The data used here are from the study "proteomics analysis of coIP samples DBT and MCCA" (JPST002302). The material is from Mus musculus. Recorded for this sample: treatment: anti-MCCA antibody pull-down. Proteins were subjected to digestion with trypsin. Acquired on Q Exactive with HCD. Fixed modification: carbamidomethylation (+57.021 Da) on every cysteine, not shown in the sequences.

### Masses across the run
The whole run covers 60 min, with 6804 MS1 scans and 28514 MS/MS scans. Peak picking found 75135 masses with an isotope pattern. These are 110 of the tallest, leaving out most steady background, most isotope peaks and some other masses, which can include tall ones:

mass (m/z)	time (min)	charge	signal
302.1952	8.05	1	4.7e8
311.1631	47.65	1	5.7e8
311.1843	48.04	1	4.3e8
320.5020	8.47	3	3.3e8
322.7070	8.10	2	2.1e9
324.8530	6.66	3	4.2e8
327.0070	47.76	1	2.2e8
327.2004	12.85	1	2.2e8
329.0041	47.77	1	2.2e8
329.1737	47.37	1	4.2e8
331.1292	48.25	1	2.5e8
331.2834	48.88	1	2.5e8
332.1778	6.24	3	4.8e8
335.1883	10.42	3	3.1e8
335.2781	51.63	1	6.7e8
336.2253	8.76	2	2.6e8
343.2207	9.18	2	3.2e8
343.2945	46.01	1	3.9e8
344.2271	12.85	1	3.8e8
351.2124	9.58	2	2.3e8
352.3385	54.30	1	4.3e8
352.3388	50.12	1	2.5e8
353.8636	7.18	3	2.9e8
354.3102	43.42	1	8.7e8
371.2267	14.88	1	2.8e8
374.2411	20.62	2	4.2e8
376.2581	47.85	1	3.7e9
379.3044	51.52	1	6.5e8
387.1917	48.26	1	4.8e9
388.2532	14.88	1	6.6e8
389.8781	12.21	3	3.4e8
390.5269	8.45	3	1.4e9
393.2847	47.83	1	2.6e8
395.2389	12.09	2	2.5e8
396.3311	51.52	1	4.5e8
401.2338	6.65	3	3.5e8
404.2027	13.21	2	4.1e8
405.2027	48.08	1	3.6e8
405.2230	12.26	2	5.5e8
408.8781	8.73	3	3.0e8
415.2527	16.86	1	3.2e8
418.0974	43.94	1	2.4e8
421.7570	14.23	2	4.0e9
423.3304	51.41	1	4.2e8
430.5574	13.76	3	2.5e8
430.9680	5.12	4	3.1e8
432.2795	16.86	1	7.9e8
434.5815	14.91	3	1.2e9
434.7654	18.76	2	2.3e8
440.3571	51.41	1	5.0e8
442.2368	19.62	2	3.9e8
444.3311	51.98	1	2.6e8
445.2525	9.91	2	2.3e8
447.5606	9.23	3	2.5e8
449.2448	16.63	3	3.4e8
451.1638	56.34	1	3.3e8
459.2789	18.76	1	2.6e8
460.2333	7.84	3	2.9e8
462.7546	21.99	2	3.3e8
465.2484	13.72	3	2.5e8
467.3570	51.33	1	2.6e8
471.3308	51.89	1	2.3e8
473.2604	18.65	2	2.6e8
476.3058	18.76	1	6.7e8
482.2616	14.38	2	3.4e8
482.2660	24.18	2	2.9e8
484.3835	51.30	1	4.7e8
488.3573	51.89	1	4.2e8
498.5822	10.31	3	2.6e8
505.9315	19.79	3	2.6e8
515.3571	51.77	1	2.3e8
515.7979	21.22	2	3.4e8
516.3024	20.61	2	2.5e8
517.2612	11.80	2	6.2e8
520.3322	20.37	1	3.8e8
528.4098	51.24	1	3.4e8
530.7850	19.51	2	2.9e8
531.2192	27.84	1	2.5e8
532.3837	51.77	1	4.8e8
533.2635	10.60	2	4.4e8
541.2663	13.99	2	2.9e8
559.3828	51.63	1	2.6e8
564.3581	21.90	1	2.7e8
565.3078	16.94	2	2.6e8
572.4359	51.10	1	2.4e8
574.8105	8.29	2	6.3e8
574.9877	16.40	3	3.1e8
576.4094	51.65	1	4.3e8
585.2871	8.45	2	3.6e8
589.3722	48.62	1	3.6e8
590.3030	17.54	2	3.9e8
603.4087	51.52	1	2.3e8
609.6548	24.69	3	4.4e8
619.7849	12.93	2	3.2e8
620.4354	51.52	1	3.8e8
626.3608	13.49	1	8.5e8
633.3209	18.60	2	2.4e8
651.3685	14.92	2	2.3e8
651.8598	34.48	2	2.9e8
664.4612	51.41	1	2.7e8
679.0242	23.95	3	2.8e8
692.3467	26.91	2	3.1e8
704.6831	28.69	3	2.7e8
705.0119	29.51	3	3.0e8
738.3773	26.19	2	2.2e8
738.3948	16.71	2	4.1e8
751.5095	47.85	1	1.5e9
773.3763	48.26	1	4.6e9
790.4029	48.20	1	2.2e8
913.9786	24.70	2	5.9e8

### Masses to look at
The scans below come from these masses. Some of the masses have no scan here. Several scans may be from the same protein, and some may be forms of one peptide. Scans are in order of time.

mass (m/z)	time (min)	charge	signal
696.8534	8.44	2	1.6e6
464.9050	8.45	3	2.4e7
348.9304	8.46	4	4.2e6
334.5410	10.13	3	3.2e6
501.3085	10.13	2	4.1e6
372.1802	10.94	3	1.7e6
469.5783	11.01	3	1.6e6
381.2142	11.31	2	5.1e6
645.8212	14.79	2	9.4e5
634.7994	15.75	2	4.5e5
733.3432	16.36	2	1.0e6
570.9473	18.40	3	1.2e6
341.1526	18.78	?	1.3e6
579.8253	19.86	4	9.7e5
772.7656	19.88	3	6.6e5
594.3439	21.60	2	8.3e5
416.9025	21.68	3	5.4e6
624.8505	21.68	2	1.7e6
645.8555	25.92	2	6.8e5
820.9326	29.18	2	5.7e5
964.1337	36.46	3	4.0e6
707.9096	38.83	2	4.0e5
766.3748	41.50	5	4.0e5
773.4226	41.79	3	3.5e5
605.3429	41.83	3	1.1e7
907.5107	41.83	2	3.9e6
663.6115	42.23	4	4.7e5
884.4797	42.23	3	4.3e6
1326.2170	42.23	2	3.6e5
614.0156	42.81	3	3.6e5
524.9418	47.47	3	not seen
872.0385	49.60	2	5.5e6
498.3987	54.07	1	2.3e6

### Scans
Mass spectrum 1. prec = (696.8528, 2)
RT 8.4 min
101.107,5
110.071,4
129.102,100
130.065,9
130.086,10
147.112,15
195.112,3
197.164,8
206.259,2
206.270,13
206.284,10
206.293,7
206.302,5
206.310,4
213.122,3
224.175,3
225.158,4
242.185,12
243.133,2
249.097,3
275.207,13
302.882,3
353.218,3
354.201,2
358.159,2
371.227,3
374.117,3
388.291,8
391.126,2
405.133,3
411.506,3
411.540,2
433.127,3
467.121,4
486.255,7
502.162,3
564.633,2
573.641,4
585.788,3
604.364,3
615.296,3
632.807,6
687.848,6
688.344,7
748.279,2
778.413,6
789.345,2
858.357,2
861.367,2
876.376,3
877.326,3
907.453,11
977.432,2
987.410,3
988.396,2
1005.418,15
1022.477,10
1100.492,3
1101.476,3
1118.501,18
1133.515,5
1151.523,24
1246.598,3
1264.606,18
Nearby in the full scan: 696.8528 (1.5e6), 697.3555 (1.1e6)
Annotated peaks:
y1-H2O 129.102
y9 1151.523
b9 1118.501
y10 1264.606
b8 1005.418
y1 147.112
y2 275.207
b2 242.185
y7 907.453
y8 1022.477
y1-NH3 130.086
y3 388.291
p-NH3++ 688.344
b4 486.255
y10++ 632.807
y6 778.413
p-H2O++ 687.848
a1 101.107
y9-H2O 1133.515
b2-NH3 225.158
b3 371.227
b7 876.376
b9-H2O 1100.492
b10 1246.598
b5 615.296
int(EDE) 374.117
b2-H2O 224.175
b3-H2O 353.218
b9-NH3 1101.476
b8-H2O 987.410
int(LE) 243.133
int(ECT) 391.126
b7-H2O 858.357
int(LED) 358.159
b3-NH3 354.201
b8-NH3 988.396
Assignment: KLEDECTELKK (confidence 0.99)

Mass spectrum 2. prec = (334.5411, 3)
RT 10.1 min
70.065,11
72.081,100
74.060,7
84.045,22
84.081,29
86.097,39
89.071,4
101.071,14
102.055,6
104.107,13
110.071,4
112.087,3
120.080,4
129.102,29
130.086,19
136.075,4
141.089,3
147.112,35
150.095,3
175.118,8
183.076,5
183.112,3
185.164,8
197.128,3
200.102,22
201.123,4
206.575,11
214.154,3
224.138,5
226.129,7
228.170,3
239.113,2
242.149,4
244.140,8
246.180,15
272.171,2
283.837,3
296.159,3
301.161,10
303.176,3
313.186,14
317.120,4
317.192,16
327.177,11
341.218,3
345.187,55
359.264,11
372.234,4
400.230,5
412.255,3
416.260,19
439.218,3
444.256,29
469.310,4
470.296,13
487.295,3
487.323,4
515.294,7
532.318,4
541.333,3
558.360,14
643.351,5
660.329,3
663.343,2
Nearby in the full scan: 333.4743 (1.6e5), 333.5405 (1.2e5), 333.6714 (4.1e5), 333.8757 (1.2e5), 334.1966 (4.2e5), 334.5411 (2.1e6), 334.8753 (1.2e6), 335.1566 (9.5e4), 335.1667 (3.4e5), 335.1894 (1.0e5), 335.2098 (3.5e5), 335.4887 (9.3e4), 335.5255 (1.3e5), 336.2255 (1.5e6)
Annotated peaks:
immonium V 72.081
b3 345.187
immonium L/I 86.097
y1 147.112
b4 444.256
y1-H2O 129.102
immonium K-NH3 84.081
int(AQ) 200.102
immonium Q-NH3 84.045
y1-NH3 130.086
a4 416.260
a3 317.192
y2 246.180
y5 558.360
immonium Q 101.071
int(AQL) 313.186
y4-NH3 470.296
b3-H2O 327.177
y3 359.264
b2 244.140
b2-H2O 226.129
b5 515.294
y1++ 74.060
b6 643.351
int(QL) 242.149
int(TV) 201.123
y4-H2O 469.310
y4 487.323
int(QLV) 341.218
a5 487.295
int(TV-H2O) 183.112
y5-NH3 541.333
int(QL-CO) 214.154
int(VAQL) 412.255
immonium R-NH3 112.087
y2-H2O 228.170
Assignment: RSTVAQLVK (confidence 0.99)

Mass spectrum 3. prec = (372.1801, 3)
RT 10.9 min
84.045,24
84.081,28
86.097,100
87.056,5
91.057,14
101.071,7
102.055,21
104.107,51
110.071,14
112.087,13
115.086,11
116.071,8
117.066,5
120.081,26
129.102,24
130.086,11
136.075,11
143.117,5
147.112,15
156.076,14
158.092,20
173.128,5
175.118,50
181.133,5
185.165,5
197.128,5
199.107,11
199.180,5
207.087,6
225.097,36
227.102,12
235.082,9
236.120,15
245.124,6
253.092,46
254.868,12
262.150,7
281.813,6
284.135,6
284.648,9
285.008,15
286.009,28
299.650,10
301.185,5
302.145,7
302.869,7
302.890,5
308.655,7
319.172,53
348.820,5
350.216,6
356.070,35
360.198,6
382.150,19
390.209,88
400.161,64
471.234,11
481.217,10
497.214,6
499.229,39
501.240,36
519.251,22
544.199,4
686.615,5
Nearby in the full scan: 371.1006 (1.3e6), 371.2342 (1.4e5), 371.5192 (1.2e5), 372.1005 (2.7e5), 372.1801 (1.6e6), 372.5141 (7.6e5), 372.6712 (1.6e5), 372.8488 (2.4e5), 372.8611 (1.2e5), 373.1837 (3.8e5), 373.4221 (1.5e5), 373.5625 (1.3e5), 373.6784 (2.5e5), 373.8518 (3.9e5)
Annotated peaks:
y4 390.209
b3 400.161
y3 319.172
y1 175.118
b2 253.092
b4 499.229
a2 225.097
y5-H2O 501.240
immonium F 120.081
immonium E-H2O 84.045
y5 519.251
immonium E 102.055
y1-NH3 158.092
b3-H2O 382.150
immonium H 110.071
immonium R-NH3 112.087
int(PE) 227.102
a4 471.234
int(PE-CO) 199.107
b4-H2O 481.217
y6-H2O++ 299.650
b2-H2O 235.082
y3-NH3 302.145
y2 262.150
y6++ 308.655
y2-NH3 245.124
int(VP) 197.128
Assignment: N[+0.9840]HFVPEAGSR (confidence 0.99)

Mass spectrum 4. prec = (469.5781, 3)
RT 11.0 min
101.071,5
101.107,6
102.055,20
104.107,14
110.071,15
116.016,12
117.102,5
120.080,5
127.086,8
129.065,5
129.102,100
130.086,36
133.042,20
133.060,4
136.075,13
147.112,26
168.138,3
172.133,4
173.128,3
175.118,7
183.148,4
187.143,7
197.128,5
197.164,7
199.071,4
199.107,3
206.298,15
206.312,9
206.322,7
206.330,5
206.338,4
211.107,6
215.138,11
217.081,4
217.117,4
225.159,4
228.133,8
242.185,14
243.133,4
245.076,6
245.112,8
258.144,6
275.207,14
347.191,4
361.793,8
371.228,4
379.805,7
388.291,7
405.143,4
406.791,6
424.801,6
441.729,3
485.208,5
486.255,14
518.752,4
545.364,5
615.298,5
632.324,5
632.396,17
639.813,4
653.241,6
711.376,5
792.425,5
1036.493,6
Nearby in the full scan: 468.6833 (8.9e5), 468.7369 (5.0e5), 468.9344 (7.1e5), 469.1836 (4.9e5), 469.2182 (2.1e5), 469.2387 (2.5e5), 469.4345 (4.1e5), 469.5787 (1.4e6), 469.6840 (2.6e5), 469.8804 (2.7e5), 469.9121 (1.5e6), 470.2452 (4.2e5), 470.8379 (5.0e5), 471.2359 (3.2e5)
Against scan 1, the neutral mass is about 14.02 Da heavier. The peaks in common include scan 1's b2, b3, b4, b5, y1, y2 and y3. Shifted by that mass, divided by the ion's charge: that scan's y6 to 792.425, y8 to 1036.493, y10++ to 639.813.
Annotated peaks:
y1-H2O 129.102
y1-NH3 130.086
y1 147.112
immonium E 102.055
immonium C(cam) 133.042
y5 632.396
b4 486.255
y2 275.207
b2 242.185
y3 388.291
a1 101.107
y8 1036.493
b5 615.298
y6 792.425
int(CTE[+14.0157]) 405.143
b2-NH3 225.159
y10++ 639.813
b3 371.228
y8++ 518.752
Assignment: KLEDECTE[+14.0157]LKK (confidence 0.90)

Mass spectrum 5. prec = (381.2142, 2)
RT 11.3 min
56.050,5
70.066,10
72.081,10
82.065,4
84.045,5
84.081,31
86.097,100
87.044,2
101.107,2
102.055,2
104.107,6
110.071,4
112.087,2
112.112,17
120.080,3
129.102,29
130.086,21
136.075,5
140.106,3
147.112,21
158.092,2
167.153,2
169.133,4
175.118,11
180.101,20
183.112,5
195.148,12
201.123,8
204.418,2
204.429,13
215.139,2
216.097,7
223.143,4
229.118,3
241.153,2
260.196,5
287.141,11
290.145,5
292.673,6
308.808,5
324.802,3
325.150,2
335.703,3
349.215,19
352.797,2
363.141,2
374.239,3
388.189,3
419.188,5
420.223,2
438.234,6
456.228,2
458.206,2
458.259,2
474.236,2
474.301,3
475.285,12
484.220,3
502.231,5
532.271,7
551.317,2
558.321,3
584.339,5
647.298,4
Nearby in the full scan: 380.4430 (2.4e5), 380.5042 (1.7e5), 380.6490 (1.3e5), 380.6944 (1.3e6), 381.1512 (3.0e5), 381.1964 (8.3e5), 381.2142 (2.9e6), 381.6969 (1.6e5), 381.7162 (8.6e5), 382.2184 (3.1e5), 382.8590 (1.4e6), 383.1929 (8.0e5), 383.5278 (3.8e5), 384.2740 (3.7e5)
Annotated peaks:
immonium L/I 86.097
immonium K-NH3 84.081
y1-H2O 129.102
y1 147.112
y1-NH3 130.086
p-CH4SO++ 349.215
a1 112.112
y5 475.285
b2 287.141
int(ASG) 216.097
b5-CH4SO 438.234
y2 260.196
b5 502.231
b2-CH4SO 223.143
y6-CH4SO 558.321
b1 140.106
b5-H2O 484.220
a5 474.236
y5-NH3 458.259
b6-CH4SO 551.317
immonium K 101.107
Assignment: [+26.0157]-IM[+15.9949]ASGIK (confidence 0.90)

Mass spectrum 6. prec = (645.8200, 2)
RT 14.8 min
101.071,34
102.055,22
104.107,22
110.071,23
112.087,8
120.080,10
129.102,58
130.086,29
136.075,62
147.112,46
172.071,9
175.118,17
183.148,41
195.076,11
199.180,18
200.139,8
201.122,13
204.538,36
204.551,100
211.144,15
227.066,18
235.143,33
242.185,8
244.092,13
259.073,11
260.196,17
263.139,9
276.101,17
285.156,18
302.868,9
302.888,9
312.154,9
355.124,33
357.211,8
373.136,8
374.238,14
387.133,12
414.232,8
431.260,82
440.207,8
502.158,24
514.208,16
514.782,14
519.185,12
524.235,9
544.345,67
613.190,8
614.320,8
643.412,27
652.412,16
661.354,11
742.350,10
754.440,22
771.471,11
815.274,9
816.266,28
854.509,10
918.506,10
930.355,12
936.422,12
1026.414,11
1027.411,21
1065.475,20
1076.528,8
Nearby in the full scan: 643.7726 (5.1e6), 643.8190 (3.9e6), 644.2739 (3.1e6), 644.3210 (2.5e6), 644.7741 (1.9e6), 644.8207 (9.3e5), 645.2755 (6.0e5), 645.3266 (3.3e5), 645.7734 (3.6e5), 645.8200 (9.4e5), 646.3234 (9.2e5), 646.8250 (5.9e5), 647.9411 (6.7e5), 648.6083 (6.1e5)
Annotated peaks:
y4 431.260
y5 544.345
y1-H2O 129.102
y1 147.112
immonium Q 101.071
b3-H2O 355.124
y1-NH3 130.086
y6 643.412
b4-H2O 502.158
y7-NH3 754.440
a1 102.055
b2-H2O 227.066
int(IGN) 285.156
y2 260.196
y3 374.238
int(DQM[+15.9949]Q) 519.185
y7 771.471
y8 918.506
y8-CH4SO 854.509
y2-H2O 242.185
y3-NH3 357.211
b3 373.136
y4-NH3 414.232
Assignment: EDQM[+15.9949]QVIGNLK (confidence 0.99)

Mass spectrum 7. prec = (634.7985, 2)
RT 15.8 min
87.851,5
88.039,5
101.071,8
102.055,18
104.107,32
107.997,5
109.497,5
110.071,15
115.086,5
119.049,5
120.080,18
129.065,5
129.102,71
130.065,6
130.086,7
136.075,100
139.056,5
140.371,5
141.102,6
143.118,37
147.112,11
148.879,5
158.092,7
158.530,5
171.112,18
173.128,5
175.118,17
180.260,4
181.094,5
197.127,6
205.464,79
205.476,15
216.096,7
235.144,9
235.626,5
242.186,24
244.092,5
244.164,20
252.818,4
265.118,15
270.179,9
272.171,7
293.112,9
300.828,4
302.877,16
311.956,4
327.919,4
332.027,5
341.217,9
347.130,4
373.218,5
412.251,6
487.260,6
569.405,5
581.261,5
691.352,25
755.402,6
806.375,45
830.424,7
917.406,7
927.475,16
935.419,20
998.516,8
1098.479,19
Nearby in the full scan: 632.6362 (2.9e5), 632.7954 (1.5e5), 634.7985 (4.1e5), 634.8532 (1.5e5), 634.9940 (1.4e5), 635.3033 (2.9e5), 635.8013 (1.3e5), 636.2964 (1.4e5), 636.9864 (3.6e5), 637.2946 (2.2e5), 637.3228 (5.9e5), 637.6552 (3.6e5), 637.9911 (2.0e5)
Annotated peaks:
immonium Y 136.075
y7 806.375
a2 143.118
y6 691.352
y8 935.419
y9 1098.479
immonium E 102.055
b2 171.112
immonium F 120.080
y1 175.118
y2 272.171
y8-H2O 917.406
y1-NH3 158.092
y4 487.260
y3 373.218
Assignment: AVYEN[+0.9840]GFNTPR (confidence 0.99)

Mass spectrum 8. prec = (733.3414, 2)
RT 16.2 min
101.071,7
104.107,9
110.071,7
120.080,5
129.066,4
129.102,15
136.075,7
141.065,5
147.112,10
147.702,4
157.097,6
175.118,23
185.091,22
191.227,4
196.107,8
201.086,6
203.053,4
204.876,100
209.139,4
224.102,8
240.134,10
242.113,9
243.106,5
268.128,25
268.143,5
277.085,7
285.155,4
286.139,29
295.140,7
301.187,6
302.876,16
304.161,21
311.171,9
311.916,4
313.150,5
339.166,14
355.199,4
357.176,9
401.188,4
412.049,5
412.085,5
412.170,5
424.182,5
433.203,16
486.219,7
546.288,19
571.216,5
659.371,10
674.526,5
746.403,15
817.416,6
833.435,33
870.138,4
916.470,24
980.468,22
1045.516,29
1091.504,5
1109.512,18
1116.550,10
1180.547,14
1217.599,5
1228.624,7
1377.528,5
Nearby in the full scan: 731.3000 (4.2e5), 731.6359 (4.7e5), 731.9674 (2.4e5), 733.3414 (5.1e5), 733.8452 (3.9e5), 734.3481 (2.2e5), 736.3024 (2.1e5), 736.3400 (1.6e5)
Annotated peaks:
y7 833.435
b3 286.139
y9-CH4SO 1045.516
b3-H2O 268.128
y8-CH4SO 916.470
y1 175.118
b2 185.091
y8 980.468
y2 304.161
y4 546.288
y9 1109.512
y3 433.203
y6 746.403
b4-H2O 339.166
y10 1180.547
y5 659.371
y10-CH4SO 1116.550
b4 357.176
int(EM[+15.9949]) 277.085
b5 486.219
a2 157.097
int(AE) 201.086
y11-CH4SO 1217.599
y9-H2O 1091.504
Assignment: [+26.0157]-TGTAEM[+15.9949]SSILEER (confidence 0.85)

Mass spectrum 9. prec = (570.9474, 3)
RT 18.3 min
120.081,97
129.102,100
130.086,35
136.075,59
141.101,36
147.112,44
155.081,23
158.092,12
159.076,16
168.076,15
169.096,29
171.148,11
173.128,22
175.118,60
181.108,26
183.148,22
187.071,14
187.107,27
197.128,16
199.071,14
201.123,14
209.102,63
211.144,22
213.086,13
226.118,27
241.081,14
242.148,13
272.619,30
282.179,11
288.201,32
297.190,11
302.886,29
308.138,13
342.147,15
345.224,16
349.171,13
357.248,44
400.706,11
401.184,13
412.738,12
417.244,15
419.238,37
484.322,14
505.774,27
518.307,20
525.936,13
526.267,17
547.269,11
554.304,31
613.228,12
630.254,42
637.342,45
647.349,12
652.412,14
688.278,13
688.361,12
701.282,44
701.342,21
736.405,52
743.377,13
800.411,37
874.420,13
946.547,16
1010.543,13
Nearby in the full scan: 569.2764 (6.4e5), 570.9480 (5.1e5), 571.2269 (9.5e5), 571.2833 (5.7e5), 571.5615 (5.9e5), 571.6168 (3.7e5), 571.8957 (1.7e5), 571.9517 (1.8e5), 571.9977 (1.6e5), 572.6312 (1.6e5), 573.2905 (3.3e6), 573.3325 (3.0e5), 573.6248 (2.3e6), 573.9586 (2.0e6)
Annotated peaks:
y1 175.118
y6-CH4SO 736.405
y5-CH4SO 637.342
b7 701.282
y6 800.411
y2 288.201
y4 554.304
y8++ 505.774
y5 701.342
y8-CH4SO 946.547
y3 417.244
y8 1010.543
y1-NH3 158.092
y6++ 400.706
Assignment: SPGVMDNPLVM[+15.9949]HQ[+0.9840]LR (confidence 0.98)

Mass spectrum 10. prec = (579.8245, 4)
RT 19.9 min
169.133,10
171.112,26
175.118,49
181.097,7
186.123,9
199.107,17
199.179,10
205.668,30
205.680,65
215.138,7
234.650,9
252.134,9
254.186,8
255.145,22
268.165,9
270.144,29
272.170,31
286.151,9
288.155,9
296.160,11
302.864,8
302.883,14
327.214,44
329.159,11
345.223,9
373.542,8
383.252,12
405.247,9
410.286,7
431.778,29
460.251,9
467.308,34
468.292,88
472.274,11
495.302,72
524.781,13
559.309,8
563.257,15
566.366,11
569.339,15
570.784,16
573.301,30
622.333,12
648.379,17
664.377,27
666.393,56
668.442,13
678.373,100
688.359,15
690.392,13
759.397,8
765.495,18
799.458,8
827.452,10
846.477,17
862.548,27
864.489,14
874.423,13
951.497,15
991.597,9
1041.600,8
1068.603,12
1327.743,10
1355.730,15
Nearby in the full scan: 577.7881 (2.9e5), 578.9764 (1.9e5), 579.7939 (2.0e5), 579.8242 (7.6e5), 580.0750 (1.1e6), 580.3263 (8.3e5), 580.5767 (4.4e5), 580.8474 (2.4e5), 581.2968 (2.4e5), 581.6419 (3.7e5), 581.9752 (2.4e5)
Annotated peaks:
b12++ 678.373
y4 468.292
y6 666.393
y1 175.118
y2 272.170
b10++ 573.301
b3-H2O 270.144
int(PT-CO) 171.112
y2-NH3 255.145
int(PT) 199.107
y8-H2O 846.477
y6-H2O 648.379
b8 951.497
b12 1355.730
y5 569.339
y8 864.489
b9++ 524.781
int(PPT) 296.160
y9-H2O++ 472.274
a12 1327.743
int(ER) 286.151
int(PPPL) 405.247
y4++ 234.650
y3++ 186.123
b3 288.155
int(PT-H2O) 181.097
Assignment: SSILQHERPPPLPPTPTPVPR (confidence 0.99)

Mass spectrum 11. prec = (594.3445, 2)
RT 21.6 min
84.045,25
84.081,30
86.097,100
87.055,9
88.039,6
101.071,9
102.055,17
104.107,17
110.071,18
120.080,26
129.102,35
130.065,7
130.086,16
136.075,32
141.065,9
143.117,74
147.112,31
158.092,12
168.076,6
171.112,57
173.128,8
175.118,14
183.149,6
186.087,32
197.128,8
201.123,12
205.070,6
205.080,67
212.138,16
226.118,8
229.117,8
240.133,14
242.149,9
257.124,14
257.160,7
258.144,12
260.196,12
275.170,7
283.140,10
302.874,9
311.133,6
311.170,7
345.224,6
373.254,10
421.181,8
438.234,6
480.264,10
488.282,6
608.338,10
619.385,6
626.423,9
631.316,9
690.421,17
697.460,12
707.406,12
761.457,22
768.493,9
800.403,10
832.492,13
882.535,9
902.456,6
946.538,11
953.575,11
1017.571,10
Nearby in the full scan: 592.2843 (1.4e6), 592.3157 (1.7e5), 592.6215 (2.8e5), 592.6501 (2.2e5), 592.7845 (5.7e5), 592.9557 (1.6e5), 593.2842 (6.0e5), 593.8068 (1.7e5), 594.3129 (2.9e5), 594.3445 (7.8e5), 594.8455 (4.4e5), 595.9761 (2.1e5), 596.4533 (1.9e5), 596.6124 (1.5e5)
Annotated peaks:
immonium L/I 86.097
a2 143.117
b2 171.112
y1-H2O 129.102
y1 147.112
immonium K-NH3 84.081
y7 761.457
y6 690.421
y1-NH3 130.086
int(ANA) 257.124
y8 832.492
y7-CH4SO 697.460
y2 260.196
y10-CH4SO 953.575
y9 946.538
y10 1017.571
immonium N 87.055
y8-CH4SO 768.493
y9-CH4SO 882.535
b3 242.149
y6-CH4SO 626.423
y5 619.385
Assignment: AVANAAAM[+15.9949]LVLK (confidence 0.99)

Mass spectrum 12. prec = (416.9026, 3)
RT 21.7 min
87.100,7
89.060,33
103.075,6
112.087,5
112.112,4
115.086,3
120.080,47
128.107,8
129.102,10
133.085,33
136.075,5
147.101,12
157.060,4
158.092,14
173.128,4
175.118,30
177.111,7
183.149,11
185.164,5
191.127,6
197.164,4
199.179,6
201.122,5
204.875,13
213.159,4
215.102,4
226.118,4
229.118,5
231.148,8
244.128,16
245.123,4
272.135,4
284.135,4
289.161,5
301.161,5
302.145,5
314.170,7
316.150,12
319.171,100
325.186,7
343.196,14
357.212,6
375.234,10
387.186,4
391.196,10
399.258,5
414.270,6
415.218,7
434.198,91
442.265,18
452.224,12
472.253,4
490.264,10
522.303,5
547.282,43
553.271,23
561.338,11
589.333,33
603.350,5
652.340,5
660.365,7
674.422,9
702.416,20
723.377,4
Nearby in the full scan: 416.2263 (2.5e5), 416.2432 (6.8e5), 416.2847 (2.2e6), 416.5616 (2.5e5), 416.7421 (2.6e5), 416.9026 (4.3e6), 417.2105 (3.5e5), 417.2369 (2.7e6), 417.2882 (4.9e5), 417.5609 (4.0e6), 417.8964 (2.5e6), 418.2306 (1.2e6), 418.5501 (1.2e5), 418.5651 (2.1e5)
Annotated peaks:
y3 319.171
y4 434.198
immonium F 120.080
y5 547.282
b5 589.333
y1 175.118
b6 702.416
b4 442.265
b2 244.128
y1-NH3 158.092
b3 343.196
a5 561.338
a6 674.422
y6 660.365
int(DVV) 314.170
b3-H2O 325.186
a4 414.270
y3-H2O 301.161
y3-NH3 302.145
immonium R-NH3 112.087
int(ID) 229.118
int(ID-CO) 201.122
y2-NH3 245.123
b2-H2O 226.118
int(DV) 215.102
Assignment: KDVVFLIDGSR (confidence 0.99)
Looks chimeric with: SDIVIAVTYNR (3+, m/z 417.56): y2 289.161, b3 316.150, b4 415.218, y3 452.224, y4 553.271, y5 652.340, y6 723.377

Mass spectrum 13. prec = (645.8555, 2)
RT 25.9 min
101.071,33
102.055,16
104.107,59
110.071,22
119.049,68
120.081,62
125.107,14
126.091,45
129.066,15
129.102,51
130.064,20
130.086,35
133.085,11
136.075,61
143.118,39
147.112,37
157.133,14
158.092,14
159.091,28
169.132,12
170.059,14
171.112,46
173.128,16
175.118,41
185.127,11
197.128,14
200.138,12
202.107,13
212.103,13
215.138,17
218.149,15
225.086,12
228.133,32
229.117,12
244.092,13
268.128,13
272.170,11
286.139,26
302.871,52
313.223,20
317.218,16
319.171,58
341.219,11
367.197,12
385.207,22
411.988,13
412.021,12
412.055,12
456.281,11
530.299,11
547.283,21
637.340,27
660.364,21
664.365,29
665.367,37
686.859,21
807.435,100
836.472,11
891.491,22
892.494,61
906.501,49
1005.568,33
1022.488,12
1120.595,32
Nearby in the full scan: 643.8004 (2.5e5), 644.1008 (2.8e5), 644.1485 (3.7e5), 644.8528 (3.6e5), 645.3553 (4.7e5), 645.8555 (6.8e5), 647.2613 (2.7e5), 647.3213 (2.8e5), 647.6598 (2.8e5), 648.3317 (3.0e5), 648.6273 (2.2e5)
Against scan 12, this peptide measures about 42.01 Da heavier. The peaks in common include scan 12's y1, y3, y5 and y6. Moved by the same mass: scan 12's b2 to 286.139, b3 to 385.207.
Annotated peaks:
y7 807.435
immonium F 120.081
y3 319.171
y8 906.501
b1 171.112
y1 175.118
a1 143.118
y9 1005.568
y10 1120.595
p-NH3++ 637.340
b2 286.139
b3 385.207
y6 660.364
y5 547.283
y1-NH3 158.092
b2-H2O 268.128
b3-H2O 367.197
Assignment: [+42.0106]-KDVVFLIDGSR (confidence 0.90)

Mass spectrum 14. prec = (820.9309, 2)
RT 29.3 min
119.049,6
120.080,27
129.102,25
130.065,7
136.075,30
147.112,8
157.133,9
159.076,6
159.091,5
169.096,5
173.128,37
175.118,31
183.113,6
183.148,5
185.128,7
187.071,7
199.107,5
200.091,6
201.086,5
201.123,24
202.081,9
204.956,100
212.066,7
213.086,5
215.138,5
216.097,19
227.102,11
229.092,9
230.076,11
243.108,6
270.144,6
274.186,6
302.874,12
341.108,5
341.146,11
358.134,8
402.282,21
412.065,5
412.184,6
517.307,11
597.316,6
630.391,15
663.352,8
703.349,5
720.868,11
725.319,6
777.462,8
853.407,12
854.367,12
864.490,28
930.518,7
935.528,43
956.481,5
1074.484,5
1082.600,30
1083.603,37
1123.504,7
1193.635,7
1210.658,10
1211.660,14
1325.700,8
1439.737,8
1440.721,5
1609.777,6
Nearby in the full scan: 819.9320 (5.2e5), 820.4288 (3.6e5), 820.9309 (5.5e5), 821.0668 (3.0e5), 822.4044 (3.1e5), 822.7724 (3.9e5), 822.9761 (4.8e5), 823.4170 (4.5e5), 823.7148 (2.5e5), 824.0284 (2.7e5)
Annotated peaks:
y8 935.528
a2 173.128
y9 isotope 1083.603
y1 175.118
y9 1082.600
y7 864.490
immonium F 120.080
b2 201.123
y3 402.282
y5 630.391
y12++ 720.868
y4 517.307
y11 1325.700
y6 777.462
y11++ 663.352
b2-H2O 183.113
y2 274.186
y12 1440.721
Assignment: SLN[+0.9840]N[+0.9840]KFASFIDKVR (confidence 0.85)

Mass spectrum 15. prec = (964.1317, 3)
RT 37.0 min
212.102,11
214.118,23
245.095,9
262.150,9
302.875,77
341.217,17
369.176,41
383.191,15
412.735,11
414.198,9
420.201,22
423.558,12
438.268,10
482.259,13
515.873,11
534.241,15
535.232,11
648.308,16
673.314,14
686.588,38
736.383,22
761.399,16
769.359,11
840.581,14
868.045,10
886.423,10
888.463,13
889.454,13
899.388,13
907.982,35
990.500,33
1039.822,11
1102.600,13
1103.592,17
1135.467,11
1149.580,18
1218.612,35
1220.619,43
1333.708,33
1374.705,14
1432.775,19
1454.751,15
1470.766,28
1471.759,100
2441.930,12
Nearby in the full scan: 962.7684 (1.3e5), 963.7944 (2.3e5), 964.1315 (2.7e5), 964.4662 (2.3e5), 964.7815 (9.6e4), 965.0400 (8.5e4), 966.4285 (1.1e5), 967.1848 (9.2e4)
Annotated peaks: -
Assignment: no peptide assigned

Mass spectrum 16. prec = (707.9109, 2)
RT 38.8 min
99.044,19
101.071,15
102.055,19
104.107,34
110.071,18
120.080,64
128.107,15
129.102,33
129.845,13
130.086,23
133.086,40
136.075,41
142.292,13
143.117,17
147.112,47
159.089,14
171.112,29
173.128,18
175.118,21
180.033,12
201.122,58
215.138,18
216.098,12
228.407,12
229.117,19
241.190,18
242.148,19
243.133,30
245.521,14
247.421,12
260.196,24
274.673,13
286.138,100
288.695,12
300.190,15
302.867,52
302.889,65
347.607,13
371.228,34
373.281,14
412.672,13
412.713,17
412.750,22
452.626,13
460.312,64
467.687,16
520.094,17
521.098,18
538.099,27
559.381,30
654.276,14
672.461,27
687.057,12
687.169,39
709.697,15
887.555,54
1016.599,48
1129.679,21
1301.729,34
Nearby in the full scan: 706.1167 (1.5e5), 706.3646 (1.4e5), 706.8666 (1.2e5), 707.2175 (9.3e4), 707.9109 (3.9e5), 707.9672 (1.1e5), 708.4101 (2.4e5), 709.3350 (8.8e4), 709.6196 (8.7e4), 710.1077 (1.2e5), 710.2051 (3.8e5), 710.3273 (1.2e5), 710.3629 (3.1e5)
Annotated peaks:
b3 286.138
y4 460.312
y8 887.555
y9 1016.599
y1 147.112
y12 1301.729
y1-H2O 129.102
y5 559.381
b2 171.112
y6 672.461
y2 260.196
y1-NH3 130.086
y10 1129.679
a2 143.117
int(IVS) 300.190
immonium Q 101.071
y3 373.281
Assignment: IGDLQ[+0.9840]SQIVSLLK (confidence 0.99)

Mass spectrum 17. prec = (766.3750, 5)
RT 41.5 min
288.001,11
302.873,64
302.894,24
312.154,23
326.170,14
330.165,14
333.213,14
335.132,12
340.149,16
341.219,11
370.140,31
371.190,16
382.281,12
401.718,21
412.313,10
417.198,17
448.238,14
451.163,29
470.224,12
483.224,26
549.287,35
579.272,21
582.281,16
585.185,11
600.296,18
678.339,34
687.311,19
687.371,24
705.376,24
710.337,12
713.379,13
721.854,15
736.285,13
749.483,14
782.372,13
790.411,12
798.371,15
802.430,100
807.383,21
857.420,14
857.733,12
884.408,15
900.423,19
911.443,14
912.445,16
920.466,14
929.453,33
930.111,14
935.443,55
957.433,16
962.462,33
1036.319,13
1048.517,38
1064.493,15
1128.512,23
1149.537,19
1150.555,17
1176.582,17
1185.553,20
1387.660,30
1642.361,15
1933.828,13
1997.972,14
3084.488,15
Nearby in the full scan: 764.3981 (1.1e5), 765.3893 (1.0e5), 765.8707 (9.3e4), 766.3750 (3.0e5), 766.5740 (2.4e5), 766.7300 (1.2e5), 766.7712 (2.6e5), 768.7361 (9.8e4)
Annotated peaks:
y8 802.430
y5 549.287
y9 962.462
b9 929.453
y7 705.376
y7-H2O 687.371
y20++ 1128.512
int(ELS-H2O) 312.154
y8++ 401.718
b6 600.296
int(SELS) 417.198
y11 1176.582
int(QEL) 371.190
b6-H2O 582.281
b9-H2O isotope 912.445
b24+++ 884.408
y13++ 721.854
y4 448.238
b9-H2O 911.443
int(ELS) 330.165
y3 333.213
b7 713.379
int(PGVTD) 470.224
Assignment: VGSVQELSELSETVLETLHDAM[+15.9949]HETLCPGVTDVSK as its M+1 isotope (confidence 0.85)

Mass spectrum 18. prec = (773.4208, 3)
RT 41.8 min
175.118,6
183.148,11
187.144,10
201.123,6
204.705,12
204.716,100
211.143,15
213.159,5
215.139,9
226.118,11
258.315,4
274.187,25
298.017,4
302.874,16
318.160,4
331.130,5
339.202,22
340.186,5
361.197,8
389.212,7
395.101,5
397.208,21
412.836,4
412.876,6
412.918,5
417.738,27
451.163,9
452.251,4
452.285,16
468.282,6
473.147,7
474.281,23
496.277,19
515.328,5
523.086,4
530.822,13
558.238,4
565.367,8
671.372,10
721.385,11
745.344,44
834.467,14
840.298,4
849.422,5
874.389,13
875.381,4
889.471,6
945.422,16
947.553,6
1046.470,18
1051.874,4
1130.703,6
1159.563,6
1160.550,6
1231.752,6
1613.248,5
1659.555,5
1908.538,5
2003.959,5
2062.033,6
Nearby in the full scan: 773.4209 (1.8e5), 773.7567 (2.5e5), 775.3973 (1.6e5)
Annotated peaks:
y7 745.344
y2 274.187
int(PQL) 339.202
b4 397.208
b5 496.277
y10 1046.470
y9 945.422
int(PQLL) 452.285
b2 211.143
b8 834.467
y8 874.389
a2 183.148
b7 721.385
int(PQLLI) 565.367
y3 389.212
y11 1159.563
y1 175.118
b9 947.553
a5 468.282
b3 340.186
Assignment: [+26.0157]-IAEGVPQLLIVLTAEPSGDDVR (confidence 0.80)

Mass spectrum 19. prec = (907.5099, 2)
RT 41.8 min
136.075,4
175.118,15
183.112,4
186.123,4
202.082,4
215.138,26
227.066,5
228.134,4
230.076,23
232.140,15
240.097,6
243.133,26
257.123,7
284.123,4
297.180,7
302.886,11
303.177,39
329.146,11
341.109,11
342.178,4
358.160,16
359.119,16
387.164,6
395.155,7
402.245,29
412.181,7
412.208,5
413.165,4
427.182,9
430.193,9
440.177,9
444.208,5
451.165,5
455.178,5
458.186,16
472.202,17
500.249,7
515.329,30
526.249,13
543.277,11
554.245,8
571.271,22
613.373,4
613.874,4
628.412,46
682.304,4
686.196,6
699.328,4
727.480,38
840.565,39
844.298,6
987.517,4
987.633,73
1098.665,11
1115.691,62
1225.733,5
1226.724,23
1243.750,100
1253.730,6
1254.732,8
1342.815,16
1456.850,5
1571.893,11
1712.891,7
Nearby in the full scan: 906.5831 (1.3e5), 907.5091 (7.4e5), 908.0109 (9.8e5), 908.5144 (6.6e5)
Annotated peaks:
y11 1243.750
y9 987.633
y10 1115.691
y6 628.412
y3 303.177
y8 840.565
y7 727.480
y5 515.329
y4 402.245
a2 215.138
b2 243.133
y11-NH3 1226.724
int(DN) 230.076
b5 571.271
b4 472.202
int(EDNV) 458.186
y12 1342.815
int(EDN) 359.119
b3 358.160
y1 175.118
y2 232.140
int(DNV) 329.146
y10-NH3 1098.665
int(EDN-H2O) 341.109
a5 543.277
y14 1571.893
b5-NH3 554.245
int(QQ) 257.123
y13 1456.850
a4 444.208
b4-NH3 455.178
b6-NH3 682.304
int(NVQ) 342.178
int(VQ) 228.134
int(DN-CO) 202.082
b6 699.328
Assignment: IEDNVQQFLVLLVAGR (confidence 0.99)

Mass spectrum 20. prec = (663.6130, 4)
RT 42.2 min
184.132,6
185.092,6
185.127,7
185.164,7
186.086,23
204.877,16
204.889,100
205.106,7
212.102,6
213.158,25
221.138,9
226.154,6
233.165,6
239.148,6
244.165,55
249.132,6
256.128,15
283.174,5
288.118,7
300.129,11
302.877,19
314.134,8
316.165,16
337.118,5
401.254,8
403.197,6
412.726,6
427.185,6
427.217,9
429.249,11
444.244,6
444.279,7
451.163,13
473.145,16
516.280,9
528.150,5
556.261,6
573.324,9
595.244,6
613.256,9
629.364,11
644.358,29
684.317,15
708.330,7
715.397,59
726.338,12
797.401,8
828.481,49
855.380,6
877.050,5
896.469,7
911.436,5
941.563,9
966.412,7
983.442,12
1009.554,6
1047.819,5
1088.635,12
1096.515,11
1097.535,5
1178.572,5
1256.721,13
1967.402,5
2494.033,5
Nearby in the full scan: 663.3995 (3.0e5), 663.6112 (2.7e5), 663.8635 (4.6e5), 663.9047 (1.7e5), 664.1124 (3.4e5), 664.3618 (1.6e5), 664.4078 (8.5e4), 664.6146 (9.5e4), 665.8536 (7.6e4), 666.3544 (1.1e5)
Annotated peaks:
y7 715.397
y2 244.165
y8 828.481
y6 644.358
int(IV) 213.158
b2 186.086
int(PAF) 316.165
int(SPA) 256.128
int(PSELEQ) 684.317
y12 1256.721
b9 983.442
b7 726.338
y10 1088.635
b3 300.129
b10 1096.515
int(PAFI) 429.249
y9 941.563
b6 613.256
y5 573.324
int(PSEL) 427.217
int(PSE) 314.134
y4 444.279
b7-H2O 708.330
int(IV-CO) 185.164
int(AES) 288.118
b9-NH3 966.412
int(LA) 185.127
int(NP) 212.102
int(SPAF) 403.197
int(PS) 185.092
int(PSELE) 556.261
y2-H2O 226.154
b6-H2O 595.244
b8 855.380
b11-NH3 1178.572
Assignment: NANPSELEQIVLSPAFILAAESLPK (confidence 0.99)

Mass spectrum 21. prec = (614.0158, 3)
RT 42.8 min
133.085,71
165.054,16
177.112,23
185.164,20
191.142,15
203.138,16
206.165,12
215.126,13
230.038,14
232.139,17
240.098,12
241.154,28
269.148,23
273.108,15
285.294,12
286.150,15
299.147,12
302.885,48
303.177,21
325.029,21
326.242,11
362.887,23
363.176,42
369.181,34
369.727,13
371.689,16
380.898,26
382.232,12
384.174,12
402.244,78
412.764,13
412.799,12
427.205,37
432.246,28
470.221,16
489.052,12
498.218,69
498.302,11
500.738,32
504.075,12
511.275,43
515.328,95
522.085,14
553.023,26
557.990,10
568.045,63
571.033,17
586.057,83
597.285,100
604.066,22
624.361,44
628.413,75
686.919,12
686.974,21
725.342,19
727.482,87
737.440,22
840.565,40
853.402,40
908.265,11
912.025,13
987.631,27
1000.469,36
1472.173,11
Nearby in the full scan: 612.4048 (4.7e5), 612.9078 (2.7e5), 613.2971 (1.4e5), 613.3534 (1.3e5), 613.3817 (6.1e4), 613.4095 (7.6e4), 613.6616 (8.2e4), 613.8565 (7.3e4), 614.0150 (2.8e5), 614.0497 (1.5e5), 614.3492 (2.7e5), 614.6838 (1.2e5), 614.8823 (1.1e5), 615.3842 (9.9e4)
Against scan 19, this peptide measures about 26.02 Da heavier. Shared peaks include that scan's y2, y3, y4, y5, y6, y7, y8 and y9. Shifted by that mass: scan 19's b2 to 269.148, b3 to 384.174, b4 to 498.218, b5 to 597.285, b6 to 725.342.
Annotated peaks:
b5 597.285
y5 515.328
y7 727.482
y4 402.244
y6 628.413
b4 498.218
b7 853.402
y8 840.565
b8 1000.469
a2 241.154
y9 987.631
b2 269.148
y3 303.177
b6 725.342
y2 232.139
a4 470.221
y3-NH3 286.150
b3 384.174
y5-NH3 498.302
int(LVL) 326.242
Assignment: [+26.0157]-IEDNVQQFLVLLVAGR (confidence 0.80)

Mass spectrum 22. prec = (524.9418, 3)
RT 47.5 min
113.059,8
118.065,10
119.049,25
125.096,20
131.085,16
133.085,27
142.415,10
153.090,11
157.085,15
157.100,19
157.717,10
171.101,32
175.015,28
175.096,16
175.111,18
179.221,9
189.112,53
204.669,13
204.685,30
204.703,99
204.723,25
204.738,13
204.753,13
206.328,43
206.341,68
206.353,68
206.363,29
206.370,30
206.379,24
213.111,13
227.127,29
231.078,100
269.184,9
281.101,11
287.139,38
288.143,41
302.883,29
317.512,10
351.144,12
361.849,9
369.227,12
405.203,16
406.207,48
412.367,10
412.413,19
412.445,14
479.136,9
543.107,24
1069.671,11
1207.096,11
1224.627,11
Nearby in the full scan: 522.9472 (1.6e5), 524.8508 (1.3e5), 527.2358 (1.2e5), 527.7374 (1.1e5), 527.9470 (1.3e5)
Annotated peaks: -
Assignment: unassigned

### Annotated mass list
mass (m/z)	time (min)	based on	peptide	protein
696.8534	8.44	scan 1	KLEDECTELKK	Myh7b
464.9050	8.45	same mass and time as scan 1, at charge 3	KLEDECTELKK	Myh7b
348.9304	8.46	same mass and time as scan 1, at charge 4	KLEDECTELKK	Myh7b
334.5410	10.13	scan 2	RSTVAQLVK	Atp5f1a
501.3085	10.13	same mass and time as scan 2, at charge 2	RSTVAQLVK	Atp5f1a
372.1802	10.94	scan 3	N[+0.9840]HFVPEAGSR	Col6a3
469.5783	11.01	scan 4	KLEDECTE[+14.0157]LKK	Myh7b
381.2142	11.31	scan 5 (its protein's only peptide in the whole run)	[+26.0157]-IM[+15.9949]ASGIK	Prdm2 (rests on one peptide)
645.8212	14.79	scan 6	EDQM[+15.9949]QVIGNLK	Tln2
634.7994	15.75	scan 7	AVYEN[+0.9840]GFNTPR	Pxdn
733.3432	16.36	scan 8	[+26.0157]-TGTAEM[+15.9949]SSILEER	Atp5f1a
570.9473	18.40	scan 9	SPGVMDNPLVM[+15.9949]HQ[+0.9840]LR	Myh7
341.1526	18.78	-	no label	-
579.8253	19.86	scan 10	SSILQHERPPPLPPTPTPVPR	Sorbs2 (or a close relative)
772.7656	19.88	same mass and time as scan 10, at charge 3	SSILQHERPPPLPPTPTPVPR	Sorbs2 (or a close relative)
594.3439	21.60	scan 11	AVANAAAM[+15.9949]LVLK	Tln2
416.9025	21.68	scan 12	KDVVFLIDGSR	Col6a3
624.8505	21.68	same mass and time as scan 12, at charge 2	KDVVFLIDGSR	Col6a3
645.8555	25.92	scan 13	[+42.0106]-KDVVFLIDGSR	Col6a3
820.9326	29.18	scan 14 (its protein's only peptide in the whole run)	SLN[+0.9840]N[+0.9840]KFASFIDKVR	Krt8 (or a close relative) (rests on one peptide)
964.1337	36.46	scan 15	no label	-
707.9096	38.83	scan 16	IGDLQ[+0.9840]SQIVSLLK	Col6a3
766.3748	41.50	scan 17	VGSVQELSELSETVLETLHDAM[+15.9949]HETLCPGVTDVSK as its M+1 isotope	Col6a3
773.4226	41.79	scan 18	[+26.0157]-IAEGVPQLLIVLTAEPSGDDVR (uncertain)	Col6a3, if the peptide is right
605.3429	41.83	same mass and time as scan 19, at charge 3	IEDNVQQFLVLLVAGR	Col6a3
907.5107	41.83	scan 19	IEDNVQQFLVLLVAGR	Col6a3
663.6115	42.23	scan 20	NANPSELEQIVLSPAFILAAESLPK	Col6a3
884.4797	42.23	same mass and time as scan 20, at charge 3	NANPSELEQIVLSPAFILAAESLPK	Col6a3
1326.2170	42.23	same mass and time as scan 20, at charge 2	NANPSELEQIVLSPAFILAAESLPK	Col6a3
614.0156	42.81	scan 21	[+26.0157]-IEDNVQQFLVLLVAGR (uncertain)	Col6a3, if the peptide is right
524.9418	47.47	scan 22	no label	-
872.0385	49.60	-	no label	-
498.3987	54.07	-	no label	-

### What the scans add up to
- Scans 2 and 8: 2 peptides of ATP synthase F(1) complex subunit alpha, mitochondrial (Atp5f1a, Q03265). These scans cover residues 46-58 and 253-261 of its 553 residues.
- Scans 3, 12, 13, 16, 17, 19 and 20: 6 peptides of Collagen, type VI, alpha 3 (Col6a3, J3QQ16). These scans cover residues 328-343, 369-406, 622-632, 1119-1128 and 1189-1223 of its 2677 residues. Scans 18 and 21 may belong here too.
- Scans 6 and 11: 2 peptides of Talin-2 (Tln2, Q71LX4). These scans cover residues 678-689 and 1299-1309 of its 2375 residues.